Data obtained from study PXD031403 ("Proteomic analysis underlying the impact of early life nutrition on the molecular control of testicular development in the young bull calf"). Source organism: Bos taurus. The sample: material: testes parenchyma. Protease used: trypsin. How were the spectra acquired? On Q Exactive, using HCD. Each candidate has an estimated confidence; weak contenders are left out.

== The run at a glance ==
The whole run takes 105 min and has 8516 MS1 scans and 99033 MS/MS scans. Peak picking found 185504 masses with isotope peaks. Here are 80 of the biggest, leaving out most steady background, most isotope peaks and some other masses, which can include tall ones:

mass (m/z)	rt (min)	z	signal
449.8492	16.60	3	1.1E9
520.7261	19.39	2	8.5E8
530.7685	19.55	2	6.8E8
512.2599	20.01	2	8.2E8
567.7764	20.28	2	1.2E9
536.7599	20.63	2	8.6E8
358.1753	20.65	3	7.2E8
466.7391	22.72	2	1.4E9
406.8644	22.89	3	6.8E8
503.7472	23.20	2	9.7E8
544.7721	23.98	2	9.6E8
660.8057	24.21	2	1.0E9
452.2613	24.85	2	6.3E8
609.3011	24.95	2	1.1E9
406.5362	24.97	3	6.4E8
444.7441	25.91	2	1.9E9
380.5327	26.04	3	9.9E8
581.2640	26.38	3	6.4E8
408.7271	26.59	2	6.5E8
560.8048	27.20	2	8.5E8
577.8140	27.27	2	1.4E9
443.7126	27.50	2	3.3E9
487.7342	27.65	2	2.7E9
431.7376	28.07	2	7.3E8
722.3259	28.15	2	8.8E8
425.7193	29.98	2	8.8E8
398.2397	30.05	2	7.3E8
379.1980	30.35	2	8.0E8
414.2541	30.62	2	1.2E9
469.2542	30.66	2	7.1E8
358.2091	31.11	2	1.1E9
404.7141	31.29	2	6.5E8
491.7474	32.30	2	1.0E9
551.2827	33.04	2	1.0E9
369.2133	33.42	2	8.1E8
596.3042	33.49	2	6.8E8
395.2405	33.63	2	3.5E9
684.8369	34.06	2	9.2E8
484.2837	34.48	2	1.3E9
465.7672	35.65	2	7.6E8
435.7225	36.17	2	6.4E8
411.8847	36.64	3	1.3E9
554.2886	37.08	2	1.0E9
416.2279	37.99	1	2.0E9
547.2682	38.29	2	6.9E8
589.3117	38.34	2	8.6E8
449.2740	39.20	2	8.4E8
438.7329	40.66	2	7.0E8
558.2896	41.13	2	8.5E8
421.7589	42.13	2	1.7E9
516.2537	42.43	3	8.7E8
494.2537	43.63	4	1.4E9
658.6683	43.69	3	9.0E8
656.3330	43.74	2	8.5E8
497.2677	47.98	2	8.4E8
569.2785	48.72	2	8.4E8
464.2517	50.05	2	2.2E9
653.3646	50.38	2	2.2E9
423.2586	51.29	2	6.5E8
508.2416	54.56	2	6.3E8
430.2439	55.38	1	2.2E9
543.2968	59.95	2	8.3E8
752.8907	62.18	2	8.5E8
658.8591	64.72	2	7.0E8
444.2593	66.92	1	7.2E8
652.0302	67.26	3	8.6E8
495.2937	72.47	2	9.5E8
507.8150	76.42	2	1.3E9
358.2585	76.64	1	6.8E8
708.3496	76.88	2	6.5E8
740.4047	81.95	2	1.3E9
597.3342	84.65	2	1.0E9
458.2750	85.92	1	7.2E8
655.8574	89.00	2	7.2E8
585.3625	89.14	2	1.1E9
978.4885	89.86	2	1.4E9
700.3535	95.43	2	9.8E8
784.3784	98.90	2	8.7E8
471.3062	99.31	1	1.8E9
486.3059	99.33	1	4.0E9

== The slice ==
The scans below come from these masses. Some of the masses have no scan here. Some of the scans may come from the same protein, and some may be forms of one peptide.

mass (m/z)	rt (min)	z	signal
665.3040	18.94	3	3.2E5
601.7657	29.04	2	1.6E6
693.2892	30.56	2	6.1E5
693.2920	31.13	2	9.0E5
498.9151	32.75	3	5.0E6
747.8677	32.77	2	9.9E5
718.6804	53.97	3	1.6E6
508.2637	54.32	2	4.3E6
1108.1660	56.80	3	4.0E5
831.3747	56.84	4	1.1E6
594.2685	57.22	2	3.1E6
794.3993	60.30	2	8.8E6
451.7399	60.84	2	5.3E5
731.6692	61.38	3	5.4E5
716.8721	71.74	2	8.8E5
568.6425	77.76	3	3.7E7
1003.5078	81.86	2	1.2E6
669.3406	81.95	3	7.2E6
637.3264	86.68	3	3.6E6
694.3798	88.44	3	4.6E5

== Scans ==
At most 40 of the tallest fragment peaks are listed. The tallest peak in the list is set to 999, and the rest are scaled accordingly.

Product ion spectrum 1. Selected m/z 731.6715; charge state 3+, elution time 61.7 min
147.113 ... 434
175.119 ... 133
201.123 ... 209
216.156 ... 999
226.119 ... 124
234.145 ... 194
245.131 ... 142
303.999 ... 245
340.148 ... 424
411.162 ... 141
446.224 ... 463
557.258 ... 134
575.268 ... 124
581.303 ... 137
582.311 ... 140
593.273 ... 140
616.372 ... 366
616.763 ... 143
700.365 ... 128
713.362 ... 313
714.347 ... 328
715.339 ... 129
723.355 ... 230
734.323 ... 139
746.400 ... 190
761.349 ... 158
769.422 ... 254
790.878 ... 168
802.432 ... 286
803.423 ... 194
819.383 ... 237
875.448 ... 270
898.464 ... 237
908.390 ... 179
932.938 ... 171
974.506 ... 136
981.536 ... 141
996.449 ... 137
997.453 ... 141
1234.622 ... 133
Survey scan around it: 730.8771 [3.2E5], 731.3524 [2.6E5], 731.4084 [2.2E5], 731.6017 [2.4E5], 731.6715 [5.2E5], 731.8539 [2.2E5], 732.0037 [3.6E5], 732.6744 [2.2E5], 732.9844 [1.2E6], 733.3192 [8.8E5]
Call: AGREEILEC(cam)QVM(ox)WEPDSK
Confidence: probable, 90%
Protein: Acetoacetyl-CoA synthetase (AACS, A0A3Q1MCE5)
Marked peaks: 147.113 y1+, 234.145 y2+, 446.224 y4+, 557.258 y5-H2O+, 575.268 y5+, 761.349 y6+, 769.422 b7+, 898.464 b8+, 908.390 y7+

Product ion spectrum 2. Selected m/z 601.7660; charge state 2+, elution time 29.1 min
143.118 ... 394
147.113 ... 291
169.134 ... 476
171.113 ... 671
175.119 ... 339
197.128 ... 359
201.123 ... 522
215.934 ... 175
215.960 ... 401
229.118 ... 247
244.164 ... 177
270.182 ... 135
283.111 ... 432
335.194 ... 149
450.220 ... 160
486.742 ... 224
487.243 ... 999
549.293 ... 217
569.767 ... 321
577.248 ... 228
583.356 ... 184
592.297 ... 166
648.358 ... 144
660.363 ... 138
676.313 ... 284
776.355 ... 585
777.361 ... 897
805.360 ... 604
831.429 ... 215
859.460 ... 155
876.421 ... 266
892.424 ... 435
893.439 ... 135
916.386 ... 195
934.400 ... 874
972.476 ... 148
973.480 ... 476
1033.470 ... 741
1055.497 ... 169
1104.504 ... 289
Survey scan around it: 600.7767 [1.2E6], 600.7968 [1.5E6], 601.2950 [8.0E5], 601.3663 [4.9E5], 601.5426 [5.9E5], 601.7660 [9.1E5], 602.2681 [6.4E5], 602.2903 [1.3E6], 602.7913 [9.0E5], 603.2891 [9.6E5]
Call: M(ox)YDEVVDTSK
Confidence: probable, 90%
Protein: Acetoacetyl-CoA synthetase (AACS, A0A3Q1MCE5)
Marked peaks: 147.113 y1+, 283.111 a2+, 335.194 y3+, 450.220 y4+, 549.293 y5+, 569.767 p-CH4SO++, 648.358 y6+, 892.424 y8+, 1055.497 y9+
Looks chimeric with: VAVEEVDEEGK, 2+, precursor 602.29. Ions: 171.113 b2+, 270.182 b3+, 577.248 y5+, 676.313 y6+, 805.360 y7+, 934.400 y8+, 1033.470 y9+, 1104.504 y10+

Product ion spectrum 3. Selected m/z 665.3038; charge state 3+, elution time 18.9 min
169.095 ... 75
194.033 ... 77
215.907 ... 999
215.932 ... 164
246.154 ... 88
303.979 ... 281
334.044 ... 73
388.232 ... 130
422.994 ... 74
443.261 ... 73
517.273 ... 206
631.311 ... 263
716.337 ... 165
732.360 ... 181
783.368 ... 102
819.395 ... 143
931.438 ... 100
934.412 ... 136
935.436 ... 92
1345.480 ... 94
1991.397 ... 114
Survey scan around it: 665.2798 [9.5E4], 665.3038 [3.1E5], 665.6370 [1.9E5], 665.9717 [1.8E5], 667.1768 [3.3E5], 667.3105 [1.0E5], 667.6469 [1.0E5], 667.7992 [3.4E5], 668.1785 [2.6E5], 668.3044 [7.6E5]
Call: KIEESETNEDSTNEAAAR
Confidence: secure, 99%
Protein: Oxidation resistance protein 1 (OXR1, A5PKL1)
Marked peaks: 246.154 y2+, 388.232 y4+, 517.273 y5+, 631.311 y6+, 716.337 b6+, 732.360 y7+, 819.395 y8+, 931.438 b8+, 934.412 y9+

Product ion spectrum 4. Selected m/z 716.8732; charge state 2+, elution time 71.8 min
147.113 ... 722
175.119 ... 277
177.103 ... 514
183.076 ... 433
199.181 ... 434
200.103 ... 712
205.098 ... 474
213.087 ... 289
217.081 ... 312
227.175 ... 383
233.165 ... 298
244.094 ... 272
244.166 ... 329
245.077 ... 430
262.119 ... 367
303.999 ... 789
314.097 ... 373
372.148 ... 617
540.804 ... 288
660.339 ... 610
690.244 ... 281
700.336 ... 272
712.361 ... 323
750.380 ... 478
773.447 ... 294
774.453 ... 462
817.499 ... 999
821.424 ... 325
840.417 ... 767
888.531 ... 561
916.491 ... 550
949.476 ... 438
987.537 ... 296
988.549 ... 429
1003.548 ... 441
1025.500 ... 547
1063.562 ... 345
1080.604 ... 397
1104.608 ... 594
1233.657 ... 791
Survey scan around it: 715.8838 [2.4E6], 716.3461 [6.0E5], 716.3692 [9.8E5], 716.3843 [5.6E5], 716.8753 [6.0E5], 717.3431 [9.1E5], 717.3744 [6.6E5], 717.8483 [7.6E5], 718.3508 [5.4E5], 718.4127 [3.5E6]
Call: AQETDAPLFLATR
Confidence: secure, 99%
Protein: Exportin-4 (XPO4, F1MVW4)
Marked peaks: 175.119 y1+, 183.076 b2-NH3+, 200.103 b2+, 817.499 y7+, 888.531 y8+, 1003.548 y9+, 1104.608 y10+, 1233.657 y11+
Looks chimeric with: GFGFGQGAGALVHSE, 2+, precursor 717.35. Ions: 205.098 b2+, 262.119 b3+, 712.361 y7+, 840.417 y9+, 1025.500 y11+

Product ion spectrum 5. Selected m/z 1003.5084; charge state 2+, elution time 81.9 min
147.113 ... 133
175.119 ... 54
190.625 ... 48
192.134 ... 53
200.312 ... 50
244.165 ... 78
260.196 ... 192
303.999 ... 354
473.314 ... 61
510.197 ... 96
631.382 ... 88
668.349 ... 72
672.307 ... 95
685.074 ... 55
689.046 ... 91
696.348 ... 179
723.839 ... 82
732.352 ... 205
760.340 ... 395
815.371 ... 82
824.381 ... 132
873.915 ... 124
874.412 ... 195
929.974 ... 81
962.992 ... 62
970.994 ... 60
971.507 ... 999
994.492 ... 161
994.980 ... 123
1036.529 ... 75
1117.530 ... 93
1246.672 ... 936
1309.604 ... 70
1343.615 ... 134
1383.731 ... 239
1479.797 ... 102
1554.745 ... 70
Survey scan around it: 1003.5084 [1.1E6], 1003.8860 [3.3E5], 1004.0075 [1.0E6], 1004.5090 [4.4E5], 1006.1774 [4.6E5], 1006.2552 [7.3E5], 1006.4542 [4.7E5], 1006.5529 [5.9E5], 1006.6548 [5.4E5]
Call: FSQM(ox)LHPIFEEASNVIK
Confidence: secure, 99%
Protein: Endoplasmic reticulum resident protein 44 (ERP44, Q3T0L2)
Marked peaks: 147.113 y1+, 260.196 y2+, 473.314 y4+, 510.197 b4+, 631.382 y6+, 696.348 b6-CH4SO+, 723.839 b12++, 732.352 a6+, 760.340 b6+, 815.371 b14-H2O++, 824.381 b14++, 873.915 b15++, 874.412 b15++ isotope, 929.974 y16++, 971.507 p-CH4SO++, 994.492 p-H2O++, 994.980 p-NH3++, 1036.529 y9+, 1117.530 b9+, 1246.672 y11+, 1383.731 y12+, 1479.797 y13-NH3+

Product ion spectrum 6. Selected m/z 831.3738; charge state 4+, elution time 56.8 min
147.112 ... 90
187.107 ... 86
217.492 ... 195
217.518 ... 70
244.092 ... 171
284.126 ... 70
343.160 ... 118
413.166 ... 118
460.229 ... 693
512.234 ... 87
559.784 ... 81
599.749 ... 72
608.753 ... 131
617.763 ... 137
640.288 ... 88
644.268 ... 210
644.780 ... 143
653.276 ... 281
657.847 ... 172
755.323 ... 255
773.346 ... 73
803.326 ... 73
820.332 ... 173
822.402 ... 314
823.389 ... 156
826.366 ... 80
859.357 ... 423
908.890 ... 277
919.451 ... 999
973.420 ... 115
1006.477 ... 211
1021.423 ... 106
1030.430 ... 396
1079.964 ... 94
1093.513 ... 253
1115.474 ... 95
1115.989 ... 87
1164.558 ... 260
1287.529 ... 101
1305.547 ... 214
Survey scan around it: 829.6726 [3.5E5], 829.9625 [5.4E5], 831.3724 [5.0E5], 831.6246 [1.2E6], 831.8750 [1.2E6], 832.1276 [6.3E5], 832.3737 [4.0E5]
Call: EFHHGPDPTDTAPGEEVQDVASSPPESSFQK
Confidence: probable, 90%
Protein: Endoplasmic reticulum resident protein 44 (ERP44, Q3T0L2)
Marked peaks: 147.112 y1+, 244.092 internal-QD, 284.126 internal-PGE, 343.160 internal-VQD, 413.166 internal-PGEE, 460.229 y8++, 512.234 internal-PGEEV, 608.753 b11-H2O++, 617.763 b11++, 640.288 internal-PGEEVQ, 644.268 b12-H2O++, 653.276 b12++, 820.332 b7+, 822.402 y7+, 859.357 b16++, 908.890 b17++, 919.451 y8+, 1006.477 y9+, 1021.423 b19-H2O++, 1030.430 b19++, 1079.964 b20++, 1093.513 y10+, 1115.474 b21++, 1164.558 y11+, 1287.529 b12-H2O+, 1305.547 b12+

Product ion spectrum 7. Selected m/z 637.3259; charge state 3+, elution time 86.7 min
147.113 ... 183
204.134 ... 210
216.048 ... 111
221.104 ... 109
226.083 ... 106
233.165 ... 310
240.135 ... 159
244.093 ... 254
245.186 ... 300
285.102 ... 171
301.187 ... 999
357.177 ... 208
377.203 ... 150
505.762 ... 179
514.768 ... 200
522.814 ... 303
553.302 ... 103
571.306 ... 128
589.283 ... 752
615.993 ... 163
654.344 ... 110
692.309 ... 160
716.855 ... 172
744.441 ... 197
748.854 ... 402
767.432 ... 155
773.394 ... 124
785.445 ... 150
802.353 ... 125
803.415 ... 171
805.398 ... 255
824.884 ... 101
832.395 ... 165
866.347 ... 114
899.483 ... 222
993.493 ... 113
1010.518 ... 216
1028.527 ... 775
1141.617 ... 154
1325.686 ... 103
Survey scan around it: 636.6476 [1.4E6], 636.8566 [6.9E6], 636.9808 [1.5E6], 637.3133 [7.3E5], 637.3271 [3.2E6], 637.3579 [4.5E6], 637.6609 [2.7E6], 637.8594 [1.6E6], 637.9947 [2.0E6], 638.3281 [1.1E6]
Call: HM(ox)YVFGDFRDVLIPGK
Confidence: probable, 90%
Protein: Endoplasmic reticulum resident protein 44 (ERP44, Q3T0L2)
Marked peaks: 147.113 y1+, 204.134 y2+, 221.104 b2-CH4SO+, 285.102 b2+, 301.187 y3+, 522.814 y9++, 615.993 p-CH4SO+++, 692.309 b11++, 748.854 b12++, 802.353 b7-CH4SO+, 805.398 b13++, 866.347 b7+
Looks chimeric with: LFTFHADIC(cam)TLPDTEK, 3+, precursor 636.65. Ions: 377.203 y3+, 589.283 y5+, 803.415 y7+, 832.395 b7+

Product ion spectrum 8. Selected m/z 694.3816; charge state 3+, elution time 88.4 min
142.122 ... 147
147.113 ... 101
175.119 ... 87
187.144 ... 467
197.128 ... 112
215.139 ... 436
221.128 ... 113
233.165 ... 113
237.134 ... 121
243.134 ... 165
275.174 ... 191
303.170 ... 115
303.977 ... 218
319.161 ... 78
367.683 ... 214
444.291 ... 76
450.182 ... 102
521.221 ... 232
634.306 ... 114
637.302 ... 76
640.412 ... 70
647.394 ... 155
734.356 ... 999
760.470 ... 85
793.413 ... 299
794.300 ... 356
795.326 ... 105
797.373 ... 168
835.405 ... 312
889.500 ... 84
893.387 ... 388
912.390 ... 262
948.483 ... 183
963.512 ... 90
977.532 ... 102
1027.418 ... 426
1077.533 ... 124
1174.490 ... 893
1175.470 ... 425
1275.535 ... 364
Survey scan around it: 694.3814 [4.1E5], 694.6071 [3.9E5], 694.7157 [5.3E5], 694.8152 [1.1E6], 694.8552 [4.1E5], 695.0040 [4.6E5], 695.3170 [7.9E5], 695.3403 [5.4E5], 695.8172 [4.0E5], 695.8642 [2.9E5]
Call: HVPSLILETQGIPYTLN(deam)GK
Confidence: favoured, 70%
Protein: Acetoacetyl-CoA synthetase (AACS, A0A3Q1MCE5), if the peptide is right
Marked peaks: 147.113 y1+, 237.134 b2+, 319.161 y3+, 647.394 b6+, 760.470 b7+, 793.413 y7+, 963.512 y9+

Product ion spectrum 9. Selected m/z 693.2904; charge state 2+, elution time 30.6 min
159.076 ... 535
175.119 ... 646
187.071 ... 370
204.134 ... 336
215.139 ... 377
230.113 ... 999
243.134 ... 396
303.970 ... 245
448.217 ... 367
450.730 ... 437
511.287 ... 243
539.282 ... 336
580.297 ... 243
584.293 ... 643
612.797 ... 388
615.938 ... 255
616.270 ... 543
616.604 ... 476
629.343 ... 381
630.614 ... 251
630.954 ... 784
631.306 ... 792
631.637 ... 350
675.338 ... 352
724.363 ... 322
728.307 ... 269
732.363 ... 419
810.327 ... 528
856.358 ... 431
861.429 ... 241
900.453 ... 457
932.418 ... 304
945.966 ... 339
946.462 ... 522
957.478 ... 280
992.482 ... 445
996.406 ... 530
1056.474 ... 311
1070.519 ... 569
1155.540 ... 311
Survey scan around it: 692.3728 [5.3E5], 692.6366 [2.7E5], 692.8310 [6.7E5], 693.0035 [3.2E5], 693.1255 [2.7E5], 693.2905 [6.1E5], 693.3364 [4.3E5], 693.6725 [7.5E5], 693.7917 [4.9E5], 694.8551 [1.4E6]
Call: IEM(ox)WDSM(ox)QEGK
Confidence: probable, 90%
Protein: Selenoprotein S (SELENOS, Q2KI76)
Marked peaks: 204.134 y2+, 215.139 a2+, 243.134 b2+, 631.306 y6-CH4SO+, 810.327 y7+, 996.406 y8+

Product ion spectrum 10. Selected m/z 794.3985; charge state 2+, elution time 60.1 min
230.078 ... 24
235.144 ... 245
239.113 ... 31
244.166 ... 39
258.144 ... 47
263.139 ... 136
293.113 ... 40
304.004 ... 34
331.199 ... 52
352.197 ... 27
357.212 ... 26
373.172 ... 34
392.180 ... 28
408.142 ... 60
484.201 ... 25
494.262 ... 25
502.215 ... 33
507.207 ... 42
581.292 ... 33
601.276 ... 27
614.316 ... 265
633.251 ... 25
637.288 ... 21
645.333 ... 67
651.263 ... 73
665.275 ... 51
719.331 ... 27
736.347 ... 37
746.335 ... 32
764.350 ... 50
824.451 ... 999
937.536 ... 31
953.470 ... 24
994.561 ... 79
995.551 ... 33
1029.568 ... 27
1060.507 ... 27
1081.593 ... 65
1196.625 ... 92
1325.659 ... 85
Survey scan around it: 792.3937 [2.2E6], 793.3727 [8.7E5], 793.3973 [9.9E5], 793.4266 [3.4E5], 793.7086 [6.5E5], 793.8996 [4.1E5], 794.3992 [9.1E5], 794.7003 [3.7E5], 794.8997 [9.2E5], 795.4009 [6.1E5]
Call: VYEDSGIPLPADSPK
Confidence: secure, 99%
Protein: BPTF-associated chromatin complex component 1 (BACC1, Q32LD1)
Marked peaks: 235.144 a2+, 244.166 y2+, 258.144 internal-SGI, 263.139 b2+, 293.113 internal-YE, 331.199 y3+, 373.172 internal-DSGI, 392.180 b3+, 408.142 internal-YED, 494.262 internal-PLPAD, 507.207 b4+, 581.292 internal-PLPADS, 614.316 y6+, 633.251 b6-H2O+, 651.263 b6+, 736.347 y14-NH3++, 746.335 b7-H2O+, 764.350 b7+, 824.451 y8+, 937.536 y9+, 994.561 y10+, 1081.593 y11+, 1196.625 y12+, 1325.659 y13+

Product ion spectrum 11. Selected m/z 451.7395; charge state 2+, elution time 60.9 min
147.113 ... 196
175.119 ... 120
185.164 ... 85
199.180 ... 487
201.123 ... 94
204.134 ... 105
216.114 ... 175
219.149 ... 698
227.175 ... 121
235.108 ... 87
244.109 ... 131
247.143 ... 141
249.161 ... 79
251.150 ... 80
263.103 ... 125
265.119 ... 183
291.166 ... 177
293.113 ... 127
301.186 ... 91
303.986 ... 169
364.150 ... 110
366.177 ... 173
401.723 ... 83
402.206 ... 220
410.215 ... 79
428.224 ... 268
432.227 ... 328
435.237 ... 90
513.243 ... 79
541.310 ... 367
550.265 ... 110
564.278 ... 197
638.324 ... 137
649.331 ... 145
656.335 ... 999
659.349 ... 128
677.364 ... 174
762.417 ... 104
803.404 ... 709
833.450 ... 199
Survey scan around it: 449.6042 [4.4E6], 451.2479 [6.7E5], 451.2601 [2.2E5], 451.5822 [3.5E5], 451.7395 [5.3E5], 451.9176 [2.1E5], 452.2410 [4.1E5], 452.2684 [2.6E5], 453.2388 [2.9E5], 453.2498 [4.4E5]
Call: VFDLHSGK
Confidence: secure, 99%
Protein: Endoplasmic reticulum resident protein 44 (ERP44, Q3T0L2)
Marked peaks: 147.113 y1+, 204.134 y2+, 219.149 a2+, 235.108 internal-FD-CO, 247.143 b2+, 251.150 internal-LH, 263.103 internal-FD, 291.166 y3+, 366.177 internal-DLH, 402.206 y7++, 410.215 y4-H2O+, 428.224 y4+, 513.243 internal-FDLH, 541.310 y5+, 638.324 y6-H2O+, 656.335 y6+, 803.404 y7+

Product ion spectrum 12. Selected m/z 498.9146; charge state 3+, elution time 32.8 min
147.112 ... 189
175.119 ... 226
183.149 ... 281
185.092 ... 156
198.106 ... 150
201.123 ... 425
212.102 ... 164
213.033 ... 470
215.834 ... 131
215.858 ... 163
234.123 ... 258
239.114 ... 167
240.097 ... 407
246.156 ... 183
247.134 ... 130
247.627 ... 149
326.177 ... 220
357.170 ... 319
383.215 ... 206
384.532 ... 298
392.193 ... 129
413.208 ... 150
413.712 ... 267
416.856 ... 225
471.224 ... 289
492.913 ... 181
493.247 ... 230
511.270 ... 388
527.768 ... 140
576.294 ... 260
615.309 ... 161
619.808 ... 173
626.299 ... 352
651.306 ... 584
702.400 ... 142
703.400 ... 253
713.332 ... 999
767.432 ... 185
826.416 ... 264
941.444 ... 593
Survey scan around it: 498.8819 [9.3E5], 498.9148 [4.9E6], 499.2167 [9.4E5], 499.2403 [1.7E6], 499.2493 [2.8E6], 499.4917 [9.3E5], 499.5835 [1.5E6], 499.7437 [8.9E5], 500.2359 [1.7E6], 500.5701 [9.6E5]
Call: QQSPIDISDQHAR
Confidence: secure, 99%
Protein: Receptor-type tyrosine-protein phosphatase gamma (PTPRG, G3MXS7)
Marked peaks: 175.119 y1+, 185.092 internal-SP, 201.123 internal-IS, 239.114 b2-H2O+, 240.097 b2-NH3+, 246.156 y2+, 247.627 y4-NH3++, 357.170 y6++, 383.215 y3+, 384.532 y10+++, 413.712 y7++, 471.224 y8++, 492.913 p-H2O+++, 493.247 p-H2O+++ isotope, 511.270 y4+, 527.768 y9++, 576.294 y10++, 619.808 y11++, 626.299 y5+, 651.306 b6-H2O+, 713.332 y6+, 826.416 y7+, 941.444 y8+

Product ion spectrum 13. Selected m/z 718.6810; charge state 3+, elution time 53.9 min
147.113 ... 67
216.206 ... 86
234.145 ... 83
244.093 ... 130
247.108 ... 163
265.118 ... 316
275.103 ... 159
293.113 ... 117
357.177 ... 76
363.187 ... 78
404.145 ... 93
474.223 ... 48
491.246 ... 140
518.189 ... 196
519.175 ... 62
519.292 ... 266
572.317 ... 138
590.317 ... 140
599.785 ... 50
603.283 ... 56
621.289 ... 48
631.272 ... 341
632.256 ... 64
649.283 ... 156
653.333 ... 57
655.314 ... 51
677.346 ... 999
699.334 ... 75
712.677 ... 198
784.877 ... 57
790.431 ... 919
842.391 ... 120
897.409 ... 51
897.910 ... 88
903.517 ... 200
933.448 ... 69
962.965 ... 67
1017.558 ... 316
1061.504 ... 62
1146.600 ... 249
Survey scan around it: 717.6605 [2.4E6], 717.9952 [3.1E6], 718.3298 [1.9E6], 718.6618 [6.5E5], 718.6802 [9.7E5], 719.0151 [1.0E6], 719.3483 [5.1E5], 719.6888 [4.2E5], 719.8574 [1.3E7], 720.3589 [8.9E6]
Call: QTLQDIEQHQEEAC(cam)VIGR
Confidence: probable, 90%
Protein: Trifunctional purine biosynthetic protein adenosine-3 (GART, Q59A32)
Marked peaks: 599.785 y10++, 712.677 p-H2O+++, 784.877 y13++, 842.391 y14++, 897.409 y15-H2O++, 897.910 y15-NH3++, 933.448 y8+, 962.965 y16++, 1061.504 y9+

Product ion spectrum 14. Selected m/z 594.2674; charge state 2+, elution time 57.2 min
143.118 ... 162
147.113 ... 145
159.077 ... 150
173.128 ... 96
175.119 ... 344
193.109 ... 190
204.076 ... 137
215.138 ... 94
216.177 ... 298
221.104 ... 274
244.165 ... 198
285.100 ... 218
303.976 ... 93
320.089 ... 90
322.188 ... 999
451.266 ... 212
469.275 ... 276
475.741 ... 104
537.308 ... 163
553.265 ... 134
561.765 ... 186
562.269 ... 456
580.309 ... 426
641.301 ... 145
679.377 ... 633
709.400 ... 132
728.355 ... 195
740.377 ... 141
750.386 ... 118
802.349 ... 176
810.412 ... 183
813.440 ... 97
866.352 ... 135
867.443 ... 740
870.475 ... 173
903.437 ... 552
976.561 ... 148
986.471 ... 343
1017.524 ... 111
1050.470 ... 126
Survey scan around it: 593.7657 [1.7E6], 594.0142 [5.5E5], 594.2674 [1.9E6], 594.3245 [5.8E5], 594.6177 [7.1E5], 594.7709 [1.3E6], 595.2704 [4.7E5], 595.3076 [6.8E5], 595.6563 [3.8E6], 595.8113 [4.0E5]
Call: HM(ox)YVFGDFR
Confidence: secure, 99%
Protein: Endoplasmic reticulum resident protein 44 (ERP44, Q3T0L2)
Marked peaks: 175.119 y1+, 221.104 b2-CH4SO+, 285.100 b2+, 322.188 y2+, 562.269 p-CH4SO++, 641.301 y5+, 740.377 y6+, 802.349 b7-CH4SO+, 866.352 b7+, 903.437 y7+, 986.471 y8-CH4SO+, 1050.470 y8+
Looks chimeric with: DGM(ox)GMVEYLR, 2+, precursor 593.77. Ions: 320.089 b3+, 451.266 y3+, 580.309 y4+, 679.377 y5+, 867.443 y7+

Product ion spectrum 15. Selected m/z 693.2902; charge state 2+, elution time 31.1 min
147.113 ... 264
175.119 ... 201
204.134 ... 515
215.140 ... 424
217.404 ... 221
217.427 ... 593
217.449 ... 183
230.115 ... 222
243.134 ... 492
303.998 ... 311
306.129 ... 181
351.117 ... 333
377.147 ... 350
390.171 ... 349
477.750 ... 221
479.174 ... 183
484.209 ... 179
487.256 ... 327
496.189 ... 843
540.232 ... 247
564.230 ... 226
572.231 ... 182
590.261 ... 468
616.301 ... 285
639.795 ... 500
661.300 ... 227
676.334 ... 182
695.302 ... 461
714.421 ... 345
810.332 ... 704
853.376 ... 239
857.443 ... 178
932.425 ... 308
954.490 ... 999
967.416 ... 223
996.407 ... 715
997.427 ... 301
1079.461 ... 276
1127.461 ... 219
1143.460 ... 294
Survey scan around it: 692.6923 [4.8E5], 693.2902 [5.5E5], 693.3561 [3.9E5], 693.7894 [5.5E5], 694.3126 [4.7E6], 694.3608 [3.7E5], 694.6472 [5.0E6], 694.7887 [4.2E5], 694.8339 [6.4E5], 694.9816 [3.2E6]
The same precursor as scan 9. Recurring here: scan 9's b2+, y2+, y7+ and y8+.
Call: IEM(ox)WDSM(ox)QEGK
Confidence: secure, 99%
Protein: Selenoprotein S (SELENOS, Q2KI76)
Marked peaks: 147.113 y1+, 204.134 y2+, 215.140 a2+, 243.134 b2+, 390.171 b3+, 540.232 y9-CH4SO++, 572.231 y9++, 590.261 y5-H2O+, 695.302 y6+, 810.332 y7+, 996.407 y8+, 1143.460 y9+

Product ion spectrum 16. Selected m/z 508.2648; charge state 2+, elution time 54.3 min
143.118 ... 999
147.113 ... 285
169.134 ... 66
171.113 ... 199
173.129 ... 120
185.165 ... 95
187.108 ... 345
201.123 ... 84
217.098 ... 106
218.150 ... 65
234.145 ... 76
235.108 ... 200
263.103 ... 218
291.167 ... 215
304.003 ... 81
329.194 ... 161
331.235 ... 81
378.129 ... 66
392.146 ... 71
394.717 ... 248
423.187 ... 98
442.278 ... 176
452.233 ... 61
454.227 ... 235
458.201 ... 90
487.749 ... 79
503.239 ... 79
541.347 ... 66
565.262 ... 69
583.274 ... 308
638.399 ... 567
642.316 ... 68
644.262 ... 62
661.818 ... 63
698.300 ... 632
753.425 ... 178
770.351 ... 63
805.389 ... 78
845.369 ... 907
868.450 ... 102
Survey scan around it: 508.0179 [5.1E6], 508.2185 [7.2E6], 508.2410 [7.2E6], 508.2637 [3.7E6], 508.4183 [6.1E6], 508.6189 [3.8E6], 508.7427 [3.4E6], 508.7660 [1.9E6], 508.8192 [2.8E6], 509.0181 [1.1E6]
Call: FDDPVLGPR
Confidence: secure, 99%
Protein: Leucine--tRNA ligase, cytoplasmic (LARS1, A0A3S5ZPT9)
Marked peaks: 235.108 a2+, 263.103 b2+, 329.194 y3+, 378.129 b3+, 442.278 y4+, 541.347 y5+, 638.399 y6+, 753.425 y7+, 868.450 y8+
Looks chimeric with: GLFDEYGSK, 2+, precursor 508.24. Ions: 147.113 y1+, 171.113 b2+, 234.145 y2+, 291.167 y3+, 454.227 y4+, 583.274 y5+, 698.300 y6+, 845.369 y7+

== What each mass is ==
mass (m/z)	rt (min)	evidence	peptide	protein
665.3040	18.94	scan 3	KIEESETNEDSTNEAAAR	OXR1
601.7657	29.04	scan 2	M(ox)YDEVVDTSK	AACS
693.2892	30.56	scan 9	IEM(ox)WDSM(ox)QEGK	SELENOS
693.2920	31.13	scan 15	IEM(ox)WDSM(ox)QEGK	SELENOS
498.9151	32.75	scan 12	QQSPIDISDQHAR	PTPRG
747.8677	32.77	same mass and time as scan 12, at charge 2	QQSPIDISDQHAR	PTPRG
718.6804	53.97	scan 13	QTLQDIEQHQEEAC(cam)VIGR	GART
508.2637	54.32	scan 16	FDDPVLGPR	LARS1
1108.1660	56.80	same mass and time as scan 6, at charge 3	EFHHGPDPTDTAPGEEVQDVASSPPESSFQK	ERP44
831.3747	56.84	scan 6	EFHHGPDPTDTAPGEEVQDVASSPPESSFQK	ERP44
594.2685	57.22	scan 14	HM(ox)YVFGDFR	ERP44
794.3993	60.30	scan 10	VYEDSGIPLPADSPK	BACC1
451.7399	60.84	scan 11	VFDLHSGK	ERP44
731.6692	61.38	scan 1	AGREEILEC(cam)QVM(ox)WEPDSK	AACS
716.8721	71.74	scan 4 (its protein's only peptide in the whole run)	AQETDAPLFLATR	XPO4 (rests on one peptide)
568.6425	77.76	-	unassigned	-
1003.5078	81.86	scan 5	FSQM(ox)LHPIFEEASNVIK	ERP44
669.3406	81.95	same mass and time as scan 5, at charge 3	FSQM(ox)LHPIFEEASNVIK	ERP44
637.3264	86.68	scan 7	HM(ox)YVFGDFRDVLIPGK	ERP44
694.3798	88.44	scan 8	HVPSLILETQGIPYTLN(deam)GK (uncertain)	AACS, if the peptide is right

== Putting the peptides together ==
- Scans 1 and 2: 2 peptides of Acetoacetyl-CoA synthetase (AACS, A0A3Q1MCE5). These scans cover residues 7-24 and 76-85 of its 672 residues. Scan 8 may belong here too.
- Scans 5, 6, 7, 11 and 14: 5 peptides of Endoplasmic reticulum resident protein 44 (ERP44, Q3T0L2). These scans cover residues 60-76, 328-343, 348-355 and 359-389 of its 406 residues.